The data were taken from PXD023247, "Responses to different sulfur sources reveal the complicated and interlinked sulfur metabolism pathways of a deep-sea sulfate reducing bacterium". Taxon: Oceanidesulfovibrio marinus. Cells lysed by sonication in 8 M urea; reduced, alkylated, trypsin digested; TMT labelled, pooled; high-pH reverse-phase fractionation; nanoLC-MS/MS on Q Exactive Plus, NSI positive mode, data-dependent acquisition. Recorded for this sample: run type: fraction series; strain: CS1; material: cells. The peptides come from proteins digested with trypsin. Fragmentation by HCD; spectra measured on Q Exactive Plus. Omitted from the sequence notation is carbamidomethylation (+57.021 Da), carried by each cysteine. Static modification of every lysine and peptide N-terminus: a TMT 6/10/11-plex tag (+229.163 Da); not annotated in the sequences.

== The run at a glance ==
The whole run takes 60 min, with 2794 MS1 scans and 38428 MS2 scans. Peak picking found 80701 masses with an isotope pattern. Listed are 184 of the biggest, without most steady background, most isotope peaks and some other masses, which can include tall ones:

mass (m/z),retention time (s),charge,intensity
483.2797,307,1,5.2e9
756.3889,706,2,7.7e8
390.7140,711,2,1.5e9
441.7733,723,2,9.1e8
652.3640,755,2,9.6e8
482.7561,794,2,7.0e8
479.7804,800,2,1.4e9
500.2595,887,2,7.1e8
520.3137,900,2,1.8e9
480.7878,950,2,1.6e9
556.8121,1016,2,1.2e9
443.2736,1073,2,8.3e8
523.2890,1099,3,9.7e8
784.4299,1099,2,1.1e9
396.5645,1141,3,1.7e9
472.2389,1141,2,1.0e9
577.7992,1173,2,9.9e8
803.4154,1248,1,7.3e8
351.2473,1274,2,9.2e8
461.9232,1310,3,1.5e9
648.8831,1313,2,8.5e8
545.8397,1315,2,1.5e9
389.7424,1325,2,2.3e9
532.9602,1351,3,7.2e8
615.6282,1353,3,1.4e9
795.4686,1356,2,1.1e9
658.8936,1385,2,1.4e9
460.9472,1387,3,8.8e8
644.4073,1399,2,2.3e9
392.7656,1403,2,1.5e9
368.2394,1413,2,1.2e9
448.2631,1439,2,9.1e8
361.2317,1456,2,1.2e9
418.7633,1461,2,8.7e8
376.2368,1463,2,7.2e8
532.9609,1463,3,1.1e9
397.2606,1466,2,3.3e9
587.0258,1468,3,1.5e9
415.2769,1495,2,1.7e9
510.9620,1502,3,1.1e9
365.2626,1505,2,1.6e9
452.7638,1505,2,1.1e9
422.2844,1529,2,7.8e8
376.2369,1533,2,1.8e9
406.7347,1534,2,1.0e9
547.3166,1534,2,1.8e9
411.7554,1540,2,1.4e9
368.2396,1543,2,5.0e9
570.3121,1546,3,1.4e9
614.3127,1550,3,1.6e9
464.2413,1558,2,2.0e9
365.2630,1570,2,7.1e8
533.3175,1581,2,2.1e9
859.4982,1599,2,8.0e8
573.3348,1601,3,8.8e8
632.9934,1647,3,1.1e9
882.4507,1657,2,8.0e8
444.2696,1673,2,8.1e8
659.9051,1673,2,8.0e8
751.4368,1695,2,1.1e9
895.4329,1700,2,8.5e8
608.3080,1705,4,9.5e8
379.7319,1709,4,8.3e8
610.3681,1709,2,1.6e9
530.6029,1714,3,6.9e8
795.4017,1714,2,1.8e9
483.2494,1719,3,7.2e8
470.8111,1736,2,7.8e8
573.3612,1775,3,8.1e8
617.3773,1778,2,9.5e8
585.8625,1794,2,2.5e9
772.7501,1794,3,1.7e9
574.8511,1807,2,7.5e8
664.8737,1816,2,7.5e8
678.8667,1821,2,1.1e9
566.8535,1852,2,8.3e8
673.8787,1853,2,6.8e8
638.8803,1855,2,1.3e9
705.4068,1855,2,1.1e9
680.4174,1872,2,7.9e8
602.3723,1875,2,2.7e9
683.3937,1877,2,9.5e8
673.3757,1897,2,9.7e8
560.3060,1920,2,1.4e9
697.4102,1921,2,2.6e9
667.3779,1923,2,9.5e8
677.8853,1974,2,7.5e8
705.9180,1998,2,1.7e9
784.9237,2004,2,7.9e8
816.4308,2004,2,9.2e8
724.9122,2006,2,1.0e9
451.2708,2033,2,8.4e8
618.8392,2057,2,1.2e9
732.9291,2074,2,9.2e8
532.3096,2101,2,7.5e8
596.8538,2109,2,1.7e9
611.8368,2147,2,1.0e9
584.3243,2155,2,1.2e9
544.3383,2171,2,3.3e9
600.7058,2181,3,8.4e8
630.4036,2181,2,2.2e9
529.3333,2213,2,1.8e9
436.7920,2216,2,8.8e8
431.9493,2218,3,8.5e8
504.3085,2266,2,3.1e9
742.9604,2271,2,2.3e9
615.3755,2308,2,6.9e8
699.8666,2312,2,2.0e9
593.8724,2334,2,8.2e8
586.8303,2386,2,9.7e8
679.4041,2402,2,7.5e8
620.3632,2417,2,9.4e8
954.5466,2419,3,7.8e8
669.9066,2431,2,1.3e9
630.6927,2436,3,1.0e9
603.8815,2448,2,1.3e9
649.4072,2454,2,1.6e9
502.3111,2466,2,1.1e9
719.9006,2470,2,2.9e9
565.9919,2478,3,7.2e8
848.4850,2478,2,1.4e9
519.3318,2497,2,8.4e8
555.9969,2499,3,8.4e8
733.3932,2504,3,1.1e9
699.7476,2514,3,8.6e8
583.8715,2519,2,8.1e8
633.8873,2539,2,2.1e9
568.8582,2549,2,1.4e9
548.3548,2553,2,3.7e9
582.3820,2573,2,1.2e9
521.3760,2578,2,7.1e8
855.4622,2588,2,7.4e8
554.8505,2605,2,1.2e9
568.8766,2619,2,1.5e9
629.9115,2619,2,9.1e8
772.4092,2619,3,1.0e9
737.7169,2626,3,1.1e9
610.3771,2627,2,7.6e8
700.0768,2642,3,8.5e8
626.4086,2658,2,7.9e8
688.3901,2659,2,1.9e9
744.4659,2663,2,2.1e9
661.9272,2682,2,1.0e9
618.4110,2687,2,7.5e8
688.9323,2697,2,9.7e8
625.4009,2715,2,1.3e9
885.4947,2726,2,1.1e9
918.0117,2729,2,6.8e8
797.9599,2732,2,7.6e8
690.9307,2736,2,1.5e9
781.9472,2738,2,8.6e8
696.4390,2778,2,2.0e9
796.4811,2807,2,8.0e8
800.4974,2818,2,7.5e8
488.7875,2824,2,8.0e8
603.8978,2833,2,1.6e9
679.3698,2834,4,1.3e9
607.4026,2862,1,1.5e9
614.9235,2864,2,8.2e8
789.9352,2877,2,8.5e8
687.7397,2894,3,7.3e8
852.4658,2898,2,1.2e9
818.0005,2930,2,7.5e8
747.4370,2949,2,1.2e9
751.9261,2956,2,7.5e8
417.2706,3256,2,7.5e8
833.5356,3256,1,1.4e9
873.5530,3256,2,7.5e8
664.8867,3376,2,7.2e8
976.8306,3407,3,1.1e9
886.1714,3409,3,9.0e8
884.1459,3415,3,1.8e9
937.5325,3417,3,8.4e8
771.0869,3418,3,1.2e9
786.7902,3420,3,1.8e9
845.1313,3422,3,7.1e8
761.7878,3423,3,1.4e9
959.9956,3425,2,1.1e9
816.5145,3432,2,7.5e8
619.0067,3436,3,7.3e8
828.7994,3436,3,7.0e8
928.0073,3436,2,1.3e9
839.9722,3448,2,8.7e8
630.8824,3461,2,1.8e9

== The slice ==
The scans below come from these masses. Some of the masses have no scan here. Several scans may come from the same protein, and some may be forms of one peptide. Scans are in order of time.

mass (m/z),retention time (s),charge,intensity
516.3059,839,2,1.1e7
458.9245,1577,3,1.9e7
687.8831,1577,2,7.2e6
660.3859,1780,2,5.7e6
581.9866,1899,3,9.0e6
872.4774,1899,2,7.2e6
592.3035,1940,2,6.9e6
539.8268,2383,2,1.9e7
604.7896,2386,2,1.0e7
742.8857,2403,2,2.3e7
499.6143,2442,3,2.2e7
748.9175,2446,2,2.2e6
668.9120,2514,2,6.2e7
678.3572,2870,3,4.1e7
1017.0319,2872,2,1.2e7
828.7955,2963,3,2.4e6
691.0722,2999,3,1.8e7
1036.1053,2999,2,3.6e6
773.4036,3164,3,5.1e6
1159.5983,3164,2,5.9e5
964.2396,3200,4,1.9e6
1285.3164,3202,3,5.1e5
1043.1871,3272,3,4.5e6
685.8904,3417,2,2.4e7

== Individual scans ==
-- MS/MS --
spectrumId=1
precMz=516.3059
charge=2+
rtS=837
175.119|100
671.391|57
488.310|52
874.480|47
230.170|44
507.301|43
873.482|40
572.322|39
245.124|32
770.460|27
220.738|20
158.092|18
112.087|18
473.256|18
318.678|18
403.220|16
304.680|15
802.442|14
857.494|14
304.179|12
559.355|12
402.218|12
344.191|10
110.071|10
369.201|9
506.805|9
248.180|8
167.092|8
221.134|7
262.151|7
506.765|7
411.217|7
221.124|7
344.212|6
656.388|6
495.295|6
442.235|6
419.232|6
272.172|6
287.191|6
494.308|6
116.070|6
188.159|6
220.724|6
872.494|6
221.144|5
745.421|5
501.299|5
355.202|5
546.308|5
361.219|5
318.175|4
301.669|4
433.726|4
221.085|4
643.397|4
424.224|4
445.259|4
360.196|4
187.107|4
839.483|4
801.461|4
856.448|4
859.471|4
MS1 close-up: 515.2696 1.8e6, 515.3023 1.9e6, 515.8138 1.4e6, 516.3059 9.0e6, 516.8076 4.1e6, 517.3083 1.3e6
Identified fragments: {"175.119": "y1", "262.151": "y2", "361.219": "y3", "559.355": "y5", "745.421": "y7", "287.191": "b1", "344.212": "b2", "473.256": "b3", "572.322": "b4", "671.391": "b5", "770.460": "b6", "857.494": "b7", "158.092": "y1-NH3", "245.124": "y2-NH3", "344.191": "y3-NH3", "839.483": "b7-H2O", "445.259": "a3", "643.397": "a5", "507.301": "precursor-H2O++", "187.107": "VS internal", "112.087": "Imm-R-NH3", "230.170": "cleaved tag"}
Possible identities:
#1 GGEVVVSR (99%)
Protein: L-seryl-tRNA(Sec) selenium transferase (selA, A0ABX6NFL0)

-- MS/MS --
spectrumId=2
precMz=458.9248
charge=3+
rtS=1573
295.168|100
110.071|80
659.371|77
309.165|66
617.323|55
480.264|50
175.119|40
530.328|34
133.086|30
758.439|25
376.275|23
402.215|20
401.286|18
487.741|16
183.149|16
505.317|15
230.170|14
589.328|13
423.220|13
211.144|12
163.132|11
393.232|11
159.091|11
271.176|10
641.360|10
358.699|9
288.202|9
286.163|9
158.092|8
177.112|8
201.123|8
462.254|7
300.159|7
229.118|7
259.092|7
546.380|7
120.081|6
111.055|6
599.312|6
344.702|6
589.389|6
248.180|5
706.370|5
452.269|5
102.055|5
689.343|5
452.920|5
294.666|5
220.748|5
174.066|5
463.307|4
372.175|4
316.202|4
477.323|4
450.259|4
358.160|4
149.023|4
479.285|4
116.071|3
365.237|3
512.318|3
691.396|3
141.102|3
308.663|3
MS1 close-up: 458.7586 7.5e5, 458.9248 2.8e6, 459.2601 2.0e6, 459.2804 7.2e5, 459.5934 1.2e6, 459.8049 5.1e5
Identified fragments: {"175.119": "y1", "288.202": "y2", "401.286": "y3", "530.328": "y4", "659.371": "y5", "758.439": "y6", "393.232": "b1", "480.264": "b2", "617.323": "b3", "309.165": "b3++", "358.699": "b4++", "423.220": "b5++", "487.741": "b6++", "158.092": "y1-NH3", "271.176": "y2-NH3", "512.318": "y4-H2O", "641.360": "y5-H2O", "462.254": "b2-H2O", "599.312": "b3-H2O", "300.159": "b3-H2O++", "365.237": "a1", "452.269": "a2", "589.328": "a3", "452.920": "precursor-H2O+++", "201.123": "VE-CO internal", "229.118": "VE internal", "259.092": "EE internal", "358.160": "VEE internal", "372.175": "EEI internal", "102.055": "Imm-E", "110.071": "Imm-H", "230.170": "cleaved tag"}
Possible identities:
#1 YSHVEEILR (99%)
Protein: L-seryl-tRNA(Sec) selenium transferase (selA, A0ABX6NFL0)

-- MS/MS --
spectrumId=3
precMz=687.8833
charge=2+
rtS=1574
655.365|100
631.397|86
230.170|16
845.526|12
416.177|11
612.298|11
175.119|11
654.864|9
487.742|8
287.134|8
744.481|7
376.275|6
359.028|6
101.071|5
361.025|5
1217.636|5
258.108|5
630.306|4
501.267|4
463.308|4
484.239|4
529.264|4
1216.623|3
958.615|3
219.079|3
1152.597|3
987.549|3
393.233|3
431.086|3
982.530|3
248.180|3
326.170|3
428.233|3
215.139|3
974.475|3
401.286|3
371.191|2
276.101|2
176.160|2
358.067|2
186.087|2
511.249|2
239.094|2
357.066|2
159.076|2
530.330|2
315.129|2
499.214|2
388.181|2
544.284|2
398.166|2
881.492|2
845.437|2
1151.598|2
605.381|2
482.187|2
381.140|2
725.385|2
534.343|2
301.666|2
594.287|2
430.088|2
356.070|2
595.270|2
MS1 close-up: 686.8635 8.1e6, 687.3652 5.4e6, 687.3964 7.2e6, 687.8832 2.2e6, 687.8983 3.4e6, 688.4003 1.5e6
The same neutral mass as scan 2, at another charge and at about the same time. Recurring here: that scan's b1, b6++, y1, y3 and y4.
Identified fragments: {"175.119": "y1", "401.286": "y3", "530.330": "y4", "982.530": "y8", "393.233": "b1", "845.437": "b5", "974.475": "b6", "487.742": "b6++", "544.284": "b7++", "230.170": "cleaved tag"}
Possible identities:
#1 YSHVEEILR (90%)
Protein: L-seryl-tRNA(Sec) selenium transferase (selA, A0ABX6NFL0)

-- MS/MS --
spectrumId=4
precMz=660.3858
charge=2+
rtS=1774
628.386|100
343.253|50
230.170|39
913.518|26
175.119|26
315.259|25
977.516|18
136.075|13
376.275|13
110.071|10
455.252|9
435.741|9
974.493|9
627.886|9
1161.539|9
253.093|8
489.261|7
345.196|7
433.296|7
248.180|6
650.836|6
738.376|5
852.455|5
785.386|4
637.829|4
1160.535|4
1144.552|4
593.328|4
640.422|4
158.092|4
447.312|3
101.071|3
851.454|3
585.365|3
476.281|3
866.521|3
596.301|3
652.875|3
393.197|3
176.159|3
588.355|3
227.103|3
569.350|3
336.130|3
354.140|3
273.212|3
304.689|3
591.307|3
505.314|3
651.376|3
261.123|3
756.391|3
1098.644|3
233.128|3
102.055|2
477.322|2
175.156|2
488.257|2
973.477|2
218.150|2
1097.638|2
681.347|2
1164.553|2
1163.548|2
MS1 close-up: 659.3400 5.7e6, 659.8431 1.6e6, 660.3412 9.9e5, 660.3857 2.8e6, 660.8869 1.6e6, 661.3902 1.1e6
Identified fragments: {"376.275": "y1", "505.314": "y2", "977.516": "y6", "489.261": "y6++", "343.253": "b1", "569.350": "b3", "588.355": "y3-CH4SO", "913.518": "y6-CH4SO", "315.259": "a1", "628.386": "precursor-CH4SO++", "651.376": "precursor-H2O++", "102.055": "Imm-E", "230.170": "cleaved tag"}
Possible identities:
#1 IPEVM[Oxidation]EK (90%)
Protein: L-seryl-tRNA(Sec) selenium transferase (selA, A0ABX6NFL0)

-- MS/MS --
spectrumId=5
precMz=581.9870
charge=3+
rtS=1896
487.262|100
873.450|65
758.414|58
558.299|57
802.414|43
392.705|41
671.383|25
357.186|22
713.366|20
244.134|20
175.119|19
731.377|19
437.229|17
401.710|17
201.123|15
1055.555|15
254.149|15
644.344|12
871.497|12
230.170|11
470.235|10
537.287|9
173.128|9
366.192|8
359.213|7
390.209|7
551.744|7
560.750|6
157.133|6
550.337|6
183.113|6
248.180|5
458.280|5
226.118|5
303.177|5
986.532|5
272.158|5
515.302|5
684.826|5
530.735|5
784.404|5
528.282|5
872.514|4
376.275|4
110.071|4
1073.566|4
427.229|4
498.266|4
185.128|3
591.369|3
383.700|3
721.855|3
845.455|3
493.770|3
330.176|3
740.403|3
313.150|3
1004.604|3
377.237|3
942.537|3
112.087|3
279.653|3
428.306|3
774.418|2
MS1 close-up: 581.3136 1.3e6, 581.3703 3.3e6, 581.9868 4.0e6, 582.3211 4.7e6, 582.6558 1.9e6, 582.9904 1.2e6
Identified fragments: {"175.119": "y1", "390.209": "y4", "487.262": "y5", "244.134": "y5++", "558.299": "y6", "279.653": "y6++", "671.383": "y7", "758.414": "y8", "871.497": "y9", "942.537": "y10", "359.213": "b1", "458.280": "b2", "515.302": "b3", "644.344": "b4", "731.377": "b5", "802.414": "b6", "873.450": "b7", "986.532": "b8", "1073.566": "b9", "470.235": "y5-NH3", "740.403": "y8-H2O", "713.366": "b5-H2O", "784.404": "b6-H2O", "1055.555": "b9-H2O", "774.418": "a6", "845.455": "a7", "157.133": "AI-CO internal", "173.128": "IS-CO internal", "183.113": "IS-H2O internal", "185.128": "AI internal", "201.123": "IS internal", "226.118": "APG internal", "254.149": "AIS-H2O internal", "272.158": "AIS internal", "313.150": "PGAS internal", "112.087": "Imm-R-NH3", "230.170": "cleaved tag"}
Possible identities:
#1 EVGESAAISLAPGASR (99%)
Protein: L-seryl-tRNA(Sec) selenium transferase (selA, A0ABX6NFL0)

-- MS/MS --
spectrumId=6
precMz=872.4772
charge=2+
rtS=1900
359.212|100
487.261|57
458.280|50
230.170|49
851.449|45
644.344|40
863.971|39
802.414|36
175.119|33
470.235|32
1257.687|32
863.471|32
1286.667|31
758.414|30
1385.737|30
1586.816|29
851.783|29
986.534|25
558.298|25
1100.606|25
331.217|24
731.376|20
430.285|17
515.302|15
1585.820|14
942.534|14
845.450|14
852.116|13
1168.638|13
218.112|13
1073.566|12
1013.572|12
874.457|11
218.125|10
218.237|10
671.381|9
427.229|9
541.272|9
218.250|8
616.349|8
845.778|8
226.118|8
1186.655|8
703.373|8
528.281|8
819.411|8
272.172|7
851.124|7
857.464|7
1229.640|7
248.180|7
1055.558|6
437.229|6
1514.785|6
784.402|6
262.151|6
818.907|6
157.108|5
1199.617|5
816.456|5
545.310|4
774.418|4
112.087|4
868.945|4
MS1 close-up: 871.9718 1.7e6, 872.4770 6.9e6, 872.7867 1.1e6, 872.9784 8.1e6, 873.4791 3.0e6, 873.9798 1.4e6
Same neutral mass as scan 5, at another charge and at about the same time. Recurring here: that scan's b8, b9, y1, y5, y6, y7, y8 and y10.
Identified fragments: {"175.119": "y1", "262.151": "y2", "487.261": "y5", "558.298": "y6", "671.381": "y7", "758.414": "y8", "942.534": "y10", "1013.572": "y11", "1100.606": "y12", "1229.640": "y13", "1286.667": "y14", "1385.737": "y15", "359.212": "b1", "458.280": "b2", "515.302": "b3", "644.344": "b4", "731.376": "b5", "802.414": "b6", "986.534": "b8", "1073.566": "b9", "1186.655": "b10", "1257.687": "b11", "157.108": "y1-H2O", "470.235": "y5-NH3", "541.272": "y6-NH3", "784.402": "b6-H2O", "1055.558": "b9-H2O", "1168.638": "b10-H2O", "331.217": "a1", "430.285": "a2", "616.349": "a4", "774.418": "a6", "863.471": "precursor-H2O++", "226.118": "APG internal", "112.087": "Imm-R-NH3", "230.170": "cleaved tag", "863.971": "precursor-H2O++ M+1"}
Possible identities:
#1 EVGESAAISLAPGASR (99%)
Protein: L-seryl-tRNA(Sec) selenium transferase (selA, A0ABX6NFL0)

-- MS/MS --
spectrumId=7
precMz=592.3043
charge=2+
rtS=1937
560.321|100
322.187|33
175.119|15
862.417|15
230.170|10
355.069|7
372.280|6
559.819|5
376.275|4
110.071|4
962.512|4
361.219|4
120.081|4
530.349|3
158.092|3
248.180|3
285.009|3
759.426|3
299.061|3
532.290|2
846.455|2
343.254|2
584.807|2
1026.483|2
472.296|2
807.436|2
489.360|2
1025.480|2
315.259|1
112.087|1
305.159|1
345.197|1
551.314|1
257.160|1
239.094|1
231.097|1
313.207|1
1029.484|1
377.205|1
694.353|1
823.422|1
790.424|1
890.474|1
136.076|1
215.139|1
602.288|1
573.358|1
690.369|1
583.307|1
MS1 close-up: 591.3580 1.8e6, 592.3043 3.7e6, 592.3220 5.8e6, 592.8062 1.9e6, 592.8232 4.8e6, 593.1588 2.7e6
Identified fragments: {"175.119": "y1", "322.187": "y2", "343.254": "b1", "472.296": "b2", "690.369": "b4", "862.417": "b6", "158.092": "y1-NH3", "305.159": "y2-NH3", "315.259": "a1", "112.087": "Imm-R-NH3", "120.081": "Imm-F", "230.170": "cleaved tag"}
Possible identities:
#1 LESMGDFR (99%)
Protein: Yip1 domain-containing protein (DQK91_00285, A0A6P1ZKS0)

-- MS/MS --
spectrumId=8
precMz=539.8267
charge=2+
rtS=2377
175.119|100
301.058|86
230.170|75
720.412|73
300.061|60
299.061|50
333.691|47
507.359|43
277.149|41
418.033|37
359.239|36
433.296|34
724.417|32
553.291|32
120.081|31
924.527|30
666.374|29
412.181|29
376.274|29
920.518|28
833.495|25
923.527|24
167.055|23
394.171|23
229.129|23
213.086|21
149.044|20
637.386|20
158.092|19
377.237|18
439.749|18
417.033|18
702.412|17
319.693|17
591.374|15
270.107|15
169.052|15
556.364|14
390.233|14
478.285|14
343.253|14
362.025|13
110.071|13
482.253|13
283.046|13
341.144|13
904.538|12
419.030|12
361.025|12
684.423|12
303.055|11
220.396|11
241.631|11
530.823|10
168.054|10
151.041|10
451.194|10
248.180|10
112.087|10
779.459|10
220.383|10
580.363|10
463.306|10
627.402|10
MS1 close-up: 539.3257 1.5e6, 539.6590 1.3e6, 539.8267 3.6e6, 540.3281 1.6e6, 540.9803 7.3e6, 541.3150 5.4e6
Identified fragments: {"175.119": "y1", "359.239": "y3", "702.412": "y6", "377.237": "b1", "478.285": "b2", "591.374": "b3", "720.412": "b4", "833.495": "b5", "904.538": "b6", "158.092": "y1-NH3", "229.129": "y2-NH3", "530.823": "precursor-H2O++", "112.087": "Imm-R-NH3", "120.081": "Imm-F", "230.170": "cleaved tag"}
Possible identities:
#1 FTIEIAR (99%)
Protein: TIGR03960 family B12-binding radical SAM protein (E8L03_07685, A0ABX6NF92)

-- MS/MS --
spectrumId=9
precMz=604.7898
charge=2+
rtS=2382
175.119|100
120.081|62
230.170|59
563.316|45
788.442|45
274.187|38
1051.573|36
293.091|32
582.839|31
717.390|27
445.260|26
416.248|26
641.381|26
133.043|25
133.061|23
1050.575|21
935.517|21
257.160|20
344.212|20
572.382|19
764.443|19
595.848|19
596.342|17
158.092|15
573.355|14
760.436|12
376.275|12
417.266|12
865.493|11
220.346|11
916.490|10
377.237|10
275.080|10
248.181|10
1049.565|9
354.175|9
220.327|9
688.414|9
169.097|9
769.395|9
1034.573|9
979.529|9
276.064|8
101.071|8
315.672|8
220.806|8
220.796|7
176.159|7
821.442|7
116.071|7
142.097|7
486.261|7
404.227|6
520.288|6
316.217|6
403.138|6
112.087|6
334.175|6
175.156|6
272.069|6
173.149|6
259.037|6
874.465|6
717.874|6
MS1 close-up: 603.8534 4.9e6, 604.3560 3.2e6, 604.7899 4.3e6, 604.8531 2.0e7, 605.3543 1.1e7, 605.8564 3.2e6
Identified fragments: {"133.061": "y1", "293.091": "y2", "416.248": "b1", "563.316": "b2", "717.390": "b4", "916.490": "b6", "275.080": "y2-H2O", "276.064": "y2-NH3", "403.138": "y3-H2O", "354.175": "PGAQ internal", "101.071": "Imm-Q", "120.081": "Imm-F", "133.043": "Imm-C(cam)", "230.170": "cleaved tag"}
Possible identities:
#1 WFPGAQCN (99%)
Protein: Acetate--CoA ligase (acs, A0ABX6NGL9)

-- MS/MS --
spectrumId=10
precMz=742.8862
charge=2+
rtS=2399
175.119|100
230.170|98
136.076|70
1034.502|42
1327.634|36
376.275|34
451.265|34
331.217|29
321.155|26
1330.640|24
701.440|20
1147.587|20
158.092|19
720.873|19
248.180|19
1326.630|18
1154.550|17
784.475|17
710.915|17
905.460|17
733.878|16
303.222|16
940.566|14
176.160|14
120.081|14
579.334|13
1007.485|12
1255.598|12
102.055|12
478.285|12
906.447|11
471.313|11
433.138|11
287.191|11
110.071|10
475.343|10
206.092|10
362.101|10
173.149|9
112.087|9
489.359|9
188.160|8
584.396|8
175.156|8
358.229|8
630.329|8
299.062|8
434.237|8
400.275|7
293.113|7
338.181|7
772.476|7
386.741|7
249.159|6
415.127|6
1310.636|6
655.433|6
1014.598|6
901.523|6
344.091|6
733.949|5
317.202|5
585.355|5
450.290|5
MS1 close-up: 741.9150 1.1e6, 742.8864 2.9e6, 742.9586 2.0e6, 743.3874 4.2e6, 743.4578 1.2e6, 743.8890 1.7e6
Identified fragments: {"175.119": "y1", "338.181": "y2", "451.265": "y3", "1007.485": "y7", "1154.550": "y8", "331.217": "b1", "478.285": "b2", "579.334": "b3", "905.460": "b5", "1034.502": "b6", "1147.587": "b7", "158.092": "y1-NH3", "321.155": "y2-NH3", "434.237": "y3-NH3", "303.222": "a1", "450.290": "a2", "733.878": "precursor-H2O++", "293.113": "YE internal", "102.055": "Imm-E", "112.087": "Imm-R-NH3", "120.081": "Imm-F", "136.076": "Imm-Y", "230.170": "cleaved tag"}
Possible identities:
#1 TFTYYELYR (99%)
Protein: Acetate--CoA ligase (acs, A0ABX6NGL9)

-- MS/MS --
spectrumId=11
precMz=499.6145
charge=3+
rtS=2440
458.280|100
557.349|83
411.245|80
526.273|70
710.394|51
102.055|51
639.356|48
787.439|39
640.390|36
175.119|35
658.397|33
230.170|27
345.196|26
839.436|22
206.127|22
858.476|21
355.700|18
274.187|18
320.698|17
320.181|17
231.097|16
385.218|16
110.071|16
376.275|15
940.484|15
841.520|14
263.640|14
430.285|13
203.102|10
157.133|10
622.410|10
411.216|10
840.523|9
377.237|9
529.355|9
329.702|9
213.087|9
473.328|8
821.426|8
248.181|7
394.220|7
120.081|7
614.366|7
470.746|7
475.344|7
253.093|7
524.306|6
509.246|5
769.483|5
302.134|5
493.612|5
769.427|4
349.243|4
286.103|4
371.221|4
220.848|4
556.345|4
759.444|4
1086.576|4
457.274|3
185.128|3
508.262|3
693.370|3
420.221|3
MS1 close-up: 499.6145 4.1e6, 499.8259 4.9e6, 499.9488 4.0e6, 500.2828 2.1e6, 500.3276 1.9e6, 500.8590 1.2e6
Identified fragments: {"175.119": "y1", "274.187": "y2", "411.245": "y3", "206.127": "y3++", "526.273": "y4", "263.640": "y4++", "639.356": "y5", "320.181": "y5++", "710.394": "y6", "355.700": "y6++", "839.436": "y7", "420.221": "y7++", "940.484": "y8", "470.746": "y8++", "345.196": "b1", "458.280": "b2", "557.349": "b3", "658.397": "b4", "787.439": "b5", "858.476": "b6", "394.220": "y3-NH3", "508.262": "y4-H2O", "509.246": "y4-NH3", "693.370": "y6-NH3", "821.426": "y7-H2O", "411.216": "y7-H2O++", "640.390": "b4-H2O", "769.427": "b5-H2O", "430.285": "a2", "529.355": "a3", "759.444": "a5", "493.612": "precursor-H2O+++", "157.133": "AL-CO internal", "185.128": "AL internal", "203.102": "TE-CO internal", "213.087": "TE-H2O internal", "231.097": "TE internal", "253.093": "DH internal", "302.134": "TEA internal", "102.055": "Imm-E", "110.071": "Imm-H", "230.170": "cleaved tag"}
Possible identities:
#1 DLVTEALDHVR (99%)
Protein: L-seryl-tRNA(Sec) selenium transferase (selA, A0ABX6NFL0)

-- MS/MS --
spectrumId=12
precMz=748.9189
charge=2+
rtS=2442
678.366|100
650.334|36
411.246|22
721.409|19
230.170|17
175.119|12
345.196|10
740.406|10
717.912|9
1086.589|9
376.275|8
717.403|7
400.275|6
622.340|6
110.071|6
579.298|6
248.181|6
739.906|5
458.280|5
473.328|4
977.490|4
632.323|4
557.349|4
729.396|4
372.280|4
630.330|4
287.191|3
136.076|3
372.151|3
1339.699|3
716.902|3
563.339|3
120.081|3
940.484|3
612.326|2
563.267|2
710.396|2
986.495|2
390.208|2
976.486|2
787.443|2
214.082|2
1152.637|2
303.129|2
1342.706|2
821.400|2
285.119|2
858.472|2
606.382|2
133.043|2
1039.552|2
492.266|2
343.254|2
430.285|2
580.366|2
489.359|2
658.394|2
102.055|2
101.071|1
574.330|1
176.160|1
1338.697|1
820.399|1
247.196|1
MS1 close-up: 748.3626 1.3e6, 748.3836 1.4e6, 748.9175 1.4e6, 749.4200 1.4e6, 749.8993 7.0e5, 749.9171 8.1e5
Same neutral mass as scan 11, at another charge and at about the same time. Shared peaks include scan 11's b3, b4, b5, b6, y1, y3, y6 and y8.
Identified fragments: {"175.119": "y1", "411.246": "y3", "710.396": "y6", "940.484": "y8", "1039.552": "y9", "1152.637": "y10", "345.196": "b1", "458.280": "b2", "557.349": "b3", "658.394": "b4", "787.443": "b5", "858.472": "b6", "1086.589": "b8", "612.326": "b9++", "430.285": "a2", "739.906": "precursor-H2O++", "740.406": "precursor-NH3++", "102.055": "Imm-E", "110.071": "Imm-H", "230.170": "cleaved tag"}
Possible identities:
#1 DLVTEALDHVR (99%)
Protein: L-seryl-tRNA(Sec) selenium transferase (selA, A0ABX6NFL0)

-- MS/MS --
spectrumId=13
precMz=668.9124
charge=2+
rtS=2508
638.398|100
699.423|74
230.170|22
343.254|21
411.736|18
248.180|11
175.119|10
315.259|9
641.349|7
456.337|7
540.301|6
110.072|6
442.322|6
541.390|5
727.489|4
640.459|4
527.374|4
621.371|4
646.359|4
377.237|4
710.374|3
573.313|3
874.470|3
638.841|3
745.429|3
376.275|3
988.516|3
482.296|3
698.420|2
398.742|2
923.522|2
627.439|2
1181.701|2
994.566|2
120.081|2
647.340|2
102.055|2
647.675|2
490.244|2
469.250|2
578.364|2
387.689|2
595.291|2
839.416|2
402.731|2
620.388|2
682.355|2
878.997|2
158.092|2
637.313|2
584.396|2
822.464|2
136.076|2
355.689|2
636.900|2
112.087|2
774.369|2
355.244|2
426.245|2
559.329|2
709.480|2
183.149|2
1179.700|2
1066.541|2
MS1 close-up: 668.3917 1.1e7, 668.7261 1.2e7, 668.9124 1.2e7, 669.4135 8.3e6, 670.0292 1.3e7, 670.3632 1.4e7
Identified fragments: {"175.119": "y1", "638.398": "y6", "994.566": "y10", "343.254": "b1", "456.337": "b2", "527.374": "b3", "584.396": "b4", "699.423": "b5", "158.092": "y1-NH3", "621.371": "y6-NH3", "315.259": "a1", "112.087": "Imm-R-NH3", "230.170": "cleaved tag"}
Possible identities:
#1 LLAGDPPLVGR (99%)
Protein: L-seryl-tRNA(Sec) selenium transferase (selA, A0ABX6NFL0)
Probably mixed in: LSESVENLEHFAM[Oxidation]PR/3 at m/z 668.68, with y4 490.244, b3 559.329, y5 637.313, b4 646.359, b5 745.429, y6 774.369, b6 874.470, b7 988.516

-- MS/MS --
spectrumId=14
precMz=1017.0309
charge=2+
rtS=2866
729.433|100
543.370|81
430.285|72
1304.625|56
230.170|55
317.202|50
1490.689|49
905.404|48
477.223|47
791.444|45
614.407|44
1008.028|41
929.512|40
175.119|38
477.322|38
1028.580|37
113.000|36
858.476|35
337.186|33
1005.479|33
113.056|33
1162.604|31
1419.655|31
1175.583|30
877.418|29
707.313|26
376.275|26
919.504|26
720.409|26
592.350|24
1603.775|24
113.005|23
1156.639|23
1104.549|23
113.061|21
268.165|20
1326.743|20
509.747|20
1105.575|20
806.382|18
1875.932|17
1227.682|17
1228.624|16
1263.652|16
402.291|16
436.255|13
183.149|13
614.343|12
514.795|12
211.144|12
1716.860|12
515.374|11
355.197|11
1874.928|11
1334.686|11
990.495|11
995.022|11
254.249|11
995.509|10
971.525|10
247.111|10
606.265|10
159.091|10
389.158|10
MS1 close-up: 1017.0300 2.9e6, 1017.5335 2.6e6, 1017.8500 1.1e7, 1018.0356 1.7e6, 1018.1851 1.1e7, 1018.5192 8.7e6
Identified fragments: {"175.119": "y1", "477.223": "y4", "606.265": "y5", "707.313": "y6", "806.382": "y7", "877.418": "y8", "1005.479": "y9", "1104.549": "y10", "1175.583": "y11", "1304.625": "y12", "1419.655": "y13", "1490.689": "y14", "1603.775": "y15", "1716.860": "y16", "317.202": "b1", "430.285": "b2", "543.370": "b3", "614.407": "b4", "729.433": "b5", "858.476": "b6", "929.512": "b7", "1028.580": "b8", "1156.639": "b9", "1227.682": "b10", "1326.743": "b11", "389.158": "y3-NH3", "402.291": "a2", "515.374": "a3", "1008.028": "precursor-H2O++", "230.170": "cleaved tag"}
Possible identities:
#1 SLLADEAVQAVTEACAR (99%)
Protein: L-seryl-tRNA(Sec) selenium transferase (selA, A0ABX6NFL0)
Probably mixed in: SSGGEEELPIGSVVM[Oxidation]ATGWQAQDTK/3 at m/z 1017.85, with y1 376.275, y2 477.322, y3 592.350, y4 720.409, y5 791.444, b7 905.404, y6 919.504, y7 1105.575, y8 1162.604, b10 1228.624, y9 1263.652, y10 1334.686

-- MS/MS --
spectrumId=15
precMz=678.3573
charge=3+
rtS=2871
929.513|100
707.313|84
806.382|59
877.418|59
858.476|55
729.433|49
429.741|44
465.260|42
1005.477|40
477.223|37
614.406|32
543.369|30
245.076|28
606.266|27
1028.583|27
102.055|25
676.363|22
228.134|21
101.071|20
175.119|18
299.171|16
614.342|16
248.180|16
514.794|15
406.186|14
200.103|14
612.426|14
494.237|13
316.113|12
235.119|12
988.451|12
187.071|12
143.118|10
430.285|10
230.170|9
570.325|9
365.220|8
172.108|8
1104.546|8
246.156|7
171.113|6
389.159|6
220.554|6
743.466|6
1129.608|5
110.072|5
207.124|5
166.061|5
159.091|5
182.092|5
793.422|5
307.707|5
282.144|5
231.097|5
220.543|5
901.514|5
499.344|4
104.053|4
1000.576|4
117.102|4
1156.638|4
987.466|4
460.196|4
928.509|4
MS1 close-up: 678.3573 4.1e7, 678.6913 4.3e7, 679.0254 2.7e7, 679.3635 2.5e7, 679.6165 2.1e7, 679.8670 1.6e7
Same neutral mass as scan 14, at another charge and at about the same time. Shared peaks include scan 14's y1, y4, y5, y6, y7, y8, y9 and y10.
Identified fragments: {"175.119": "y1", "246.156": "y2", "406.186": "y3", "477.223": "y4", "606.266": "y5", "707.313": "y6", "806.382": "y7", "877.418": "y8", "1005.477": "y9", "1104.546": "y10", "430.285": "b2", "543.369": "b3", "614.406": "b4", "729.433": "b5", "858.476": "b6", "929.513": "b7", "1028.583": "b8", "1156.638": "b9", "389.159": "y3-NH3", "460.196": "y4-NH3", "987.466": "y9-H2O", "988.451": "y9-NH3", "494.237": "y9-H2O++", "901.514": "a7", "143.118": "AV-CO internal", "171.113": "AV internal", "172.108": "QA-CO internal", "187.071": "AD internal", "200.103": "QA internal", "228.134": "VQ internal", "231.097": "TE internal", "245.076": "DE internal", "299.171": "AVQ internal", "316.113": "ADE internal", "101.071": "Imm-Q", "102.055": "Imm-E", "230.170": "cleaved tag"}
Possible identities:
#1 SLLADEAVQAVTEACAR (99%)
Protein: L-seryl-tRNA(Sec) selenium transferase (selA, A0ABX6NFL0)

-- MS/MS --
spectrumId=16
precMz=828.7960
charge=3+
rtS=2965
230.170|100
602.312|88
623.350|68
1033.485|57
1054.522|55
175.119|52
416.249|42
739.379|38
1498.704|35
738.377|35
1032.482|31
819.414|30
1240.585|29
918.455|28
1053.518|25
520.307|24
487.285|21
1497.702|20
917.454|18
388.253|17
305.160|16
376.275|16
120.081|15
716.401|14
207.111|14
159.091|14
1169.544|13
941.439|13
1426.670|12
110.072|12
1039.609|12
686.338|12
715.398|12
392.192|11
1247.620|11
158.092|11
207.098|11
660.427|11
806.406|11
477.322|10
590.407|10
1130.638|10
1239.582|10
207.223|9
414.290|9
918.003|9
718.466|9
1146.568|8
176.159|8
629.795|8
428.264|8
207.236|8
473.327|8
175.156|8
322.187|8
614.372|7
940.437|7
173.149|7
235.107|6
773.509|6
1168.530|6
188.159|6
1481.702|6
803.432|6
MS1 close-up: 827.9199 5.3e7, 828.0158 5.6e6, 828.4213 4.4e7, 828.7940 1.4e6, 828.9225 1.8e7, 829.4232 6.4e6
Identified fragments: {"376.275": "y1", "477.322": "y2", "590.407": "y3", "718.466": "y4", "428.264": "y5++", "1039.609": "y7", "520.307": "y7++", "660.427": "b4", "773.509": "b5", "1130.638": "b8", "110.072": "Imm-H", "120.081": "Imm-F", "159.091": "Imm-W", "230.170": "cleaved tag"}
Possible identities:
#1 AFVLLNQDWEPSHQLTK (90%)
Protein: Acetate--CoA ligase (acs, A0ABX6NGL9)

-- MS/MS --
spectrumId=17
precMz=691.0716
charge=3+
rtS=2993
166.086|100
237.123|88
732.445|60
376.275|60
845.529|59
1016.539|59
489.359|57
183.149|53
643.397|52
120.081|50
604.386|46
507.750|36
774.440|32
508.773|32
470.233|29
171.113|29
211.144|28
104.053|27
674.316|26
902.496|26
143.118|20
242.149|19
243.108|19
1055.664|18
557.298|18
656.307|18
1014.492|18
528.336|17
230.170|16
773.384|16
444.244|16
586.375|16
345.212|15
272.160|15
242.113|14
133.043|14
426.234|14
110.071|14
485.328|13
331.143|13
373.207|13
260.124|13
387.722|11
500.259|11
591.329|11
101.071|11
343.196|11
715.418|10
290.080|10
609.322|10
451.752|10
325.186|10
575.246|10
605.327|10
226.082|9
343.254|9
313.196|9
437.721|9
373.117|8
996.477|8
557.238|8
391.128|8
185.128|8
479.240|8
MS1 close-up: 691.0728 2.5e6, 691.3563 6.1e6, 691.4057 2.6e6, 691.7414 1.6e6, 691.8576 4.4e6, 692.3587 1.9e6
Identified fragments: {"376.275": "y1", "489.359": "y2", "604.386": "y3", "732.445": "y4", "845.529": "y5", "1055.664": "y7", "528.336": "y7++", "343.254": "b1", "485.328": "b3", "586.375": "b4", "643.397": "b5", "774.440": "b6", "902.496": "b7", "1016.539": "b8", "715.418": "y4-NH3", "325.186": "NPI internal", "101.071": "Imm-Q", "104.053": "Imm-M", "230.170": "cleaved tag"}
Possible identities:
#1 IAATGMQNPIIQDLK (99%)
Protein: Branched-chain amino acid ABC transporter permease (DQK91_13015, A0A6P1ZHK7)

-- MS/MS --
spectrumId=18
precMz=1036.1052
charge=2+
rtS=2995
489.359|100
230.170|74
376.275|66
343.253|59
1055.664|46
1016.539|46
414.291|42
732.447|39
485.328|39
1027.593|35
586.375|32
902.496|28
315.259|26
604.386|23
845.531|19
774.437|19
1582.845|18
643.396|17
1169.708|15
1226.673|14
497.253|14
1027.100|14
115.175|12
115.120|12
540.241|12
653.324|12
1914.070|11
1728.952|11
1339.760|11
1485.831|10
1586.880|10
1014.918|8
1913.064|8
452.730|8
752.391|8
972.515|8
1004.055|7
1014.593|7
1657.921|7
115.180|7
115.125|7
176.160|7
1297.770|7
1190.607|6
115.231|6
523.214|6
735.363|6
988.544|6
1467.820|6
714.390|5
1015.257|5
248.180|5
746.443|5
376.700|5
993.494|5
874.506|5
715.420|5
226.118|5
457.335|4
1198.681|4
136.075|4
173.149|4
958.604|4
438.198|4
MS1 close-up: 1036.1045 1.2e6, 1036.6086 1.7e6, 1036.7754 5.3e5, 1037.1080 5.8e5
The same neutral mass as scan 17, at another charge and at about the same time. Recurring here: that scan's b7, b8, y1, y2, y3, y4, y5 and y7.
Identified fragments: {"376.275": "y1", "489.359": "y2", "604.386": "y3", "732.447": "y4", "845.531": "y5", "958.604": "y6", "1055.664": "y7", "1169.708": "y8", "1297.770": "y9", "1485.831": "y11", "1586.880": "y12", "1657.921": "y13", "1728.952": "y14", "343.253": "b1", "414.291": "b2", "485.328": "b3", "586.375": "b4", "643.396": "b5", "774.437": "b6", "902.496": "b7", "1016.539": "b8", "1226.673": "b10", "1339.760": "b11", "1467.820": "b12", "1582.845": "b13", "715.420": "y4-NH3", "315.259": "a1", "457.335": "a3", "746.443": "a6", "874.506": "a7", "988.544": "a8", "1198.681": "a10", "1027.100": "precursor-H2O++", "1027.593": "precursor-NH3++", "230.170": "cleaved tag"}
Possible identities:
#1 IAATGMQNPIIQDLK (99%)
Protein: Branched-chain amino acid ABC transporter permease (DQK91_13015, A0A6P1ZHK7)

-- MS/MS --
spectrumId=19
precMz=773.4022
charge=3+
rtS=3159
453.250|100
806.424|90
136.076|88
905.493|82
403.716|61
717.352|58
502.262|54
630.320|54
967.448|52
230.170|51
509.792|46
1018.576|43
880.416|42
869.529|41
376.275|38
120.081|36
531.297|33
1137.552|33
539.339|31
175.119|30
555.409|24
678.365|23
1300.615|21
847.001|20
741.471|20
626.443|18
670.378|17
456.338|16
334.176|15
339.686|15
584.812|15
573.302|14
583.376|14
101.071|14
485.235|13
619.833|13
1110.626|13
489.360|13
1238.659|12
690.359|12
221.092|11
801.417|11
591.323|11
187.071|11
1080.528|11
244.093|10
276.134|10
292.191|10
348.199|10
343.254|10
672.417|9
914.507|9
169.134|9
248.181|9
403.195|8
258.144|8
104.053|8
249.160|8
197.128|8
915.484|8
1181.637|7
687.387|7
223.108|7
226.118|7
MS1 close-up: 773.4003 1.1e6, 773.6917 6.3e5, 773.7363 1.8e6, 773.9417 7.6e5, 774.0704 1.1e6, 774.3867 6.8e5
Identified fragments: {"175.119": "y1", "502.262": "y4", "573.302": "y5", "630.320": "y6", "717.352": "y7", "880.416": "y8", "967.448": "y9", "1080.528": "y10", "1137.552": "y11", "1300.615": "y12", "531.297": "b3", "678.365": "b4", "806.424": "b5", "905.493": "b6", "1018.576": "b7", "1181.637": "b8", "1238.659": "b9", "485.235": "y4-NH3", "221.092": "YG internal", "226.118": "GAP internal", "258.144": "GLS internal", "276.134": "FQ internal", "334.176": "LYG internal", "101.071": "Imm-Q", "120.081": "Imm-F", "136.076": "Imm-Y", "230.170": "cleaved tag"}
Possible identities:
#1 ETAFQVLYGLSYSGAPTER (99%)
Protein: Transcription antitermination protein NusB (nusB, A0A6P1ZE35)
Probably mixed in: LIVADQIADDNPQKPVLMMYK/4 at m/z 773.19, with y1 376.275, b2 456.338, y2 539.339, b3 555.409, b4 626.443, y3 670.378, b5 741.471, y4 801.417, b6 869.529, y5 914.507, y7 1110.626

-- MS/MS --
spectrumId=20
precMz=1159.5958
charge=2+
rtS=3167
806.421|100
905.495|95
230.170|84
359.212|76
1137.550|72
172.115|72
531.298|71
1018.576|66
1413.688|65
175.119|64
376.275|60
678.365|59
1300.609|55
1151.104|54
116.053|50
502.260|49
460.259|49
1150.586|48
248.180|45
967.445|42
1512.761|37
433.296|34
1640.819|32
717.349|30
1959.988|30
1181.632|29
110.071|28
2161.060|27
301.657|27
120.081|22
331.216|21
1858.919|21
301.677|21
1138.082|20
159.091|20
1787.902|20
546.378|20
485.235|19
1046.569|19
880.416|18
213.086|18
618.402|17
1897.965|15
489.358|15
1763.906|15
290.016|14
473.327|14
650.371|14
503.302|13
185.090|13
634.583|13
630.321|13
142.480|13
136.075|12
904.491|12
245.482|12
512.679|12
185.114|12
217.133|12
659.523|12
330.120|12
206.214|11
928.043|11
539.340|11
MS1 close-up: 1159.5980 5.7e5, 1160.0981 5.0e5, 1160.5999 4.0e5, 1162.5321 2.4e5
The same neutral mass as scan 19, in a different charge state and at about the same time. The peaks in common include scan 19's y1, y4, y6, y7, y8, y9, y11 and y12.
Identified fragments: {"175.119": "y1", "502.260": "y4", "630.321": "y6", "717.349": "y7", "880.416": "y8", "967.445": "y9", "1137.550": "y11", "1300.609": "y12", "1413.688": "y13", "1512.761": "y14", "1640.819": "y15", "1787.902": "y16", "1858.919": "y17", "1959.988": "y18", "359.212": "b1", "460.259": "b2", "531.298": "b3", "678.365": "b4", "806.421": "b5", "905.495": "b6", "1018.576": "b7", "1181.632": "b8", "485.235": "y4-NH3", "331.216": "a1", "503.302": "a3", "650.371": "a4", "1150.586": "precursor-H2O++", "120.081": "Imm-F", "136.075": "Imm-Y", "230.170": "cleaved tag"}
Possible identities:
#1 ETAFQVLYGLSYSGAPTER (99%)
Protein: Transcription antitermination protein NusB (nusB, A0A6P1ZE35)

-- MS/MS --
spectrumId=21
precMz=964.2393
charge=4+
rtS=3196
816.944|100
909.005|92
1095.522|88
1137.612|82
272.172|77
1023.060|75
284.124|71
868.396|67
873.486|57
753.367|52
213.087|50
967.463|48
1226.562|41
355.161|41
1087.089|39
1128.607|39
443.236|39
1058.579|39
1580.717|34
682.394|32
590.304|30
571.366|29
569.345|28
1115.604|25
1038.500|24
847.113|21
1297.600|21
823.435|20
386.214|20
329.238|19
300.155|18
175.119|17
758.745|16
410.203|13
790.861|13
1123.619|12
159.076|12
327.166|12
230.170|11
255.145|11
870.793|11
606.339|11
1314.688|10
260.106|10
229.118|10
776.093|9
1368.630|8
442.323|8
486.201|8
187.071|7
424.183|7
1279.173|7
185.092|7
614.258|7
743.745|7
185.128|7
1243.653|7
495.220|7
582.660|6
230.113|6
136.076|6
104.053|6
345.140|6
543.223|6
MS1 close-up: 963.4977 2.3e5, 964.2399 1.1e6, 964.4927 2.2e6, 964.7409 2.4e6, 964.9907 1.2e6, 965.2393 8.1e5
Identified fragments: {"175.119": "y1", "272.172": "y2", "386.214": "y3", "443.236": "y4", "590.304": "y5", "753.367": "y6", "868.396": "y7", "967.463": "y8", "1038.500": "y9", "1095.522": "y10", "1226.562": "y11", "1297.600": "y12", "1368.630": "y13", "1580.717": "y15", "790.861": "y15++", "329.238": "b1", "442.323": "b2", "571.366": "b3", "569.345": "b8++", "682.394": "b10++", "816.944": "b13++", "873.486": "b14++", "909.005": "b15++", "1023.060": "b17++", "1058.579": "b18++", "1087.089": "b19++", "1137.612": "b20++", "1243.653": "b22++", "1279.173": "b23++", "1314.688": "b24++", "255.145": "y2-NH3", "1128.607": "b20-H2O++", "159.076": "GT internal", "185.092": "PD-CO internal", "185.128": "AL internal", "187.071": "DA internal", "213.087": "PD internal", "229.118": "DI internal", "230.113": "AGT internal", "260.106": "AMG internal", "284.124": "EPG internal", "300.155": "DIA internal", "327.166": "AGTP internal", "345.140": "DAGT internal", "355.161": "PDAA internal", "486.201": "PDAAM internal", "543.223": "PDAAMG internal", "104.053": "Imm-M", "136.076": "Imm-Y", "230.170": "cleaved tag"}
Possible identities:
#1 VLEPEALRPEPGDIALDAGTPDAAMGAVDYFGNPR (99%)
Protein: Right handed beta helix domain-containing protein (E8L03_01630, A0ABX6NC08)

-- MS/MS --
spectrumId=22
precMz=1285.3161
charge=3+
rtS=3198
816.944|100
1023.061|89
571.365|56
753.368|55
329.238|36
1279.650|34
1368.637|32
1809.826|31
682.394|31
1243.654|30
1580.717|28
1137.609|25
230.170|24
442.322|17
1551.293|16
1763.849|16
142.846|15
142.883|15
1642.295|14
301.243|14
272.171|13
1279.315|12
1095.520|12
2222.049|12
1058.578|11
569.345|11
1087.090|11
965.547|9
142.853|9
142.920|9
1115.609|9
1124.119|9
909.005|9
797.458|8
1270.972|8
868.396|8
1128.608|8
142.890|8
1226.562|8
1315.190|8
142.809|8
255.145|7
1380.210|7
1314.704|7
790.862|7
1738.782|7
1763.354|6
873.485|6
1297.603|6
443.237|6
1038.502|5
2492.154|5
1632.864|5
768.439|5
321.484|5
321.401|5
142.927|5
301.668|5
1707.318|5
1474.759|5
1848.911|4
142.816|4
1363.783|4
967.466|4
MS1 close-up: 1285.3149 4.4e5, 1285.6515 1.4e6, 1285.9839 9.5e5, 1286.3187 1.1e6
Same neutral mass as scan 21, at another charge and at about the same time. The peaks in common include scan 21's y8, y9, y10, y11, y12, y13, y15 and y15++.
Identified fragments: {"272.171": "y2", "443.237": "y4", "753.368": "y6", "868.396": "y7", "967.466": "y8", "1038.502": "y9", "1095.520": "y10", "1226.562": "y11", "1297.603": "y12", "1368.637": "y13", "1580.717": "y15", "790.862": "y15++", "1738.782": "y17", "1809.826": "y18", "2222.049": "y22", "1642.295": "y32++", "1763.354": "y34++", "329.238": "b1", "442.322": "b2", "571.365": "b3", "797.458": "b5", "569.345": "b8++", "1363.783": "b10", "682.394": "b10++", "816.944": "b13++", "873.485": "b14++", "909.005": "b15++", "965.547": "b16++", "1023.061": "b17++", "1058.578": "b18++", "1087.090": "b19++", "1137.609": "b20++", "1243.654": "b22++", "1380.210": "b25++", "1551.293": "b29++", "255.145": "y2-NH3", "1128.608": "b20-H2O++", "301.243": "a1", "1279.315": "precursor-H2O+++", "1279.650": "precursor-NH3+++", "230.170": "cleaved tag", "1763.849": "y34++ M+1"}
Possible identities:
#1 VLEPEALRPEPGDIALDAGTPDAAMGAVDYFGNPR (99%)
Protein: Right handed beta helix domain-containing protein (E8L03_01630, A0ABX6NC08)

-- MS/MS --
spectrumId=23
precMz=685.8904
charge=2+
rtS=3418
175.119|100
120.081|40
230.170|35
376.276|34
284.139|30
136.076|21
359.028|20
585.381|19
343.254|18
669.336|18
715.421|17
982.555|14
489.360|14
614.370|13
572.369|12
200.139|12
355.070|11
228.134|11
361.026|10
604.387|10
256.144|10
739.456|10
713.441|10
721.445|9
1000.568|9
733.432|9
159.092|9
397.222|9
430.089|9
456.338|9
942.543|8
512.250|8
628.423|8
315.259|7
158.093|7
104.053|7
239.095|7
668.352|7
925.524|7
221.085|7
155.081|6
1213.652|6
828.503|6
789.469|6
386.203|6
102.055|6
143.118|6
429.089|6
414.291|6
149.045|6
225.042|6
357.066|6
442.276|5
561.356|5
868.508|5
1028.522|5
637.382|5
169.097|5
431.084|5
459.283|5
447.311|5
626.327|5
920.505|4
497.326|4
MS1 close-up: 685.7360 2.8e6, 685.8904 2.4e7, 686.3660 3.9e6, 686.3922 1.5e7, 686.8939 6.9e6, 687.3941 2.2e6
Identified fragments: {"175.119": "y1", "1028.522": "y8", "343.254": "b1", "414.291": "b2", "789.469": "b5", "920.505": "b6", "158.093": "y1-NH3", "315.259": "a1", "102.055": "Imm-E", "104.053": "Imm-M", "120.081": "Imm-F", "136.076": "Imm-Y", "230.170": "cleaved tag"}
Possible identities:
#1 LAVFEMLYR (98%)
Protein: Transcription antitermination protein NusB (nusB, A0A6P1ZE35)

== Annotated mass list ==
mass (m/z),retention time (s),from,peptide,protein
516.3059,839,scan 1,GGEVVVSR,selA
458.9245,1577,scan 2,YSHVEEILR,selA
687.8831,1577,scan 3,YSHVEEILR,selA
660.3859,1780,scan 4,IPEVM[Oxidation]EK,selA
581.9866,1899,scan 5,EVGESAAISLAPGASR,selA
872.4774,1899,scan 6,EVGESAAISLAPGASR,selA
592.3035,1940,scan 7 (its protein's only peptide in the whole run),LESMGDFR,Yip1 domain-containing protein (A0A6P1ZKS0) (rests on one peptide)
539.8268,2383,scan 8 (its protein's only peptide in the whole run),FTIEIAR,TIGR03960 family B12-binding radical SAM protein (A0ABX6NF92) (rests on one peptide)
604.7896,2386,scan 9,WFPGAQCN,acs
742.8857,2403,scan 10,TFTYYELYR,acs
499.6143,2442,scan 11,DLVTEALDHVR,selA
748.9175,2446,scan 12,DLVTEALDHVR,selA
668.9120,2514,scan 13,LLAGDPPLVGR,selA
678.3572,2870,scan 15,SLLADEAVQAVTEACAR,selA
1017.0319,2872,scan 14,SLLADEAVQAVTEACAR,selA
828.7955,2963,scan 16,AFVLLNQDWEPSHQLTK,acs
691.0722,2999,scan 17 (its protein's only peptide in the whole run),IAATGMQNPIIQDLK,Branched-chain amino acid ABC transporter permease (A0A6P1ZHK7) (rests on one peptide)
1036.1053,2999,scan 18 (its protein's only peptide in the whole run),IAATGMQNPIIQDLK,Branched-chain amino acid ABC transporter permease (A0A6P1ZHK7) (rests on one peptide)
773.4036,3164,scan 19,ETAFQVLYGLSYSGAPTER,nusB
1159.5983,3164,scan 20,ETAFQVLYGLSYSGAPTER,nusB
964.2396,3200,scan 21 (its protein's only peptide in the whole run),VLEPEALRPEPGDIALDAGTPDAAMGAVDYFGNPR,Right handed beta helix domain-containing protein (A0ABX6NC08) (rests on one peptide)
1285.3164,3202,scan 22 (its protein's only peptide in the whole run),VLEPEALRPEPGDIALDAGTPDAAMGAVDYFGNPR,Right handed beta helix domain-containing protein (A0ABX6NC08) (rests on one peptide)
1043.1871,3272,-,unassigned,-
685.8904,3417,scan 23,LAVFEMLYR,nusB

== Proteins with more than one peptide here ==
- Scans 1, 2, 3, 4, 5, 6, 11, 12, 13, 14 and 15: 7 peptides of L-seryl-tRNA(Sec) selenium transferase (selA, A0ABX6NFL0). These scans cover residues 37-47, 99-115, 132-140, 168-175, 187-193, 379-394 and 427-437 of its 470 residues.
- Scans 9, 10 and 16: 3 peptides of Acetate--CoA ligase (acs, A0ABX6NGL9). These scans cover residues 94-101, 132-140 and 585-601 of its 656 residues.
- Scans 19, 20 and 23: 2 peptides of Transcription antitermination protein NusB (nusB, A0A6P1ZE35). These scans cover residues 13-31 and 106-114 of its 164 residues.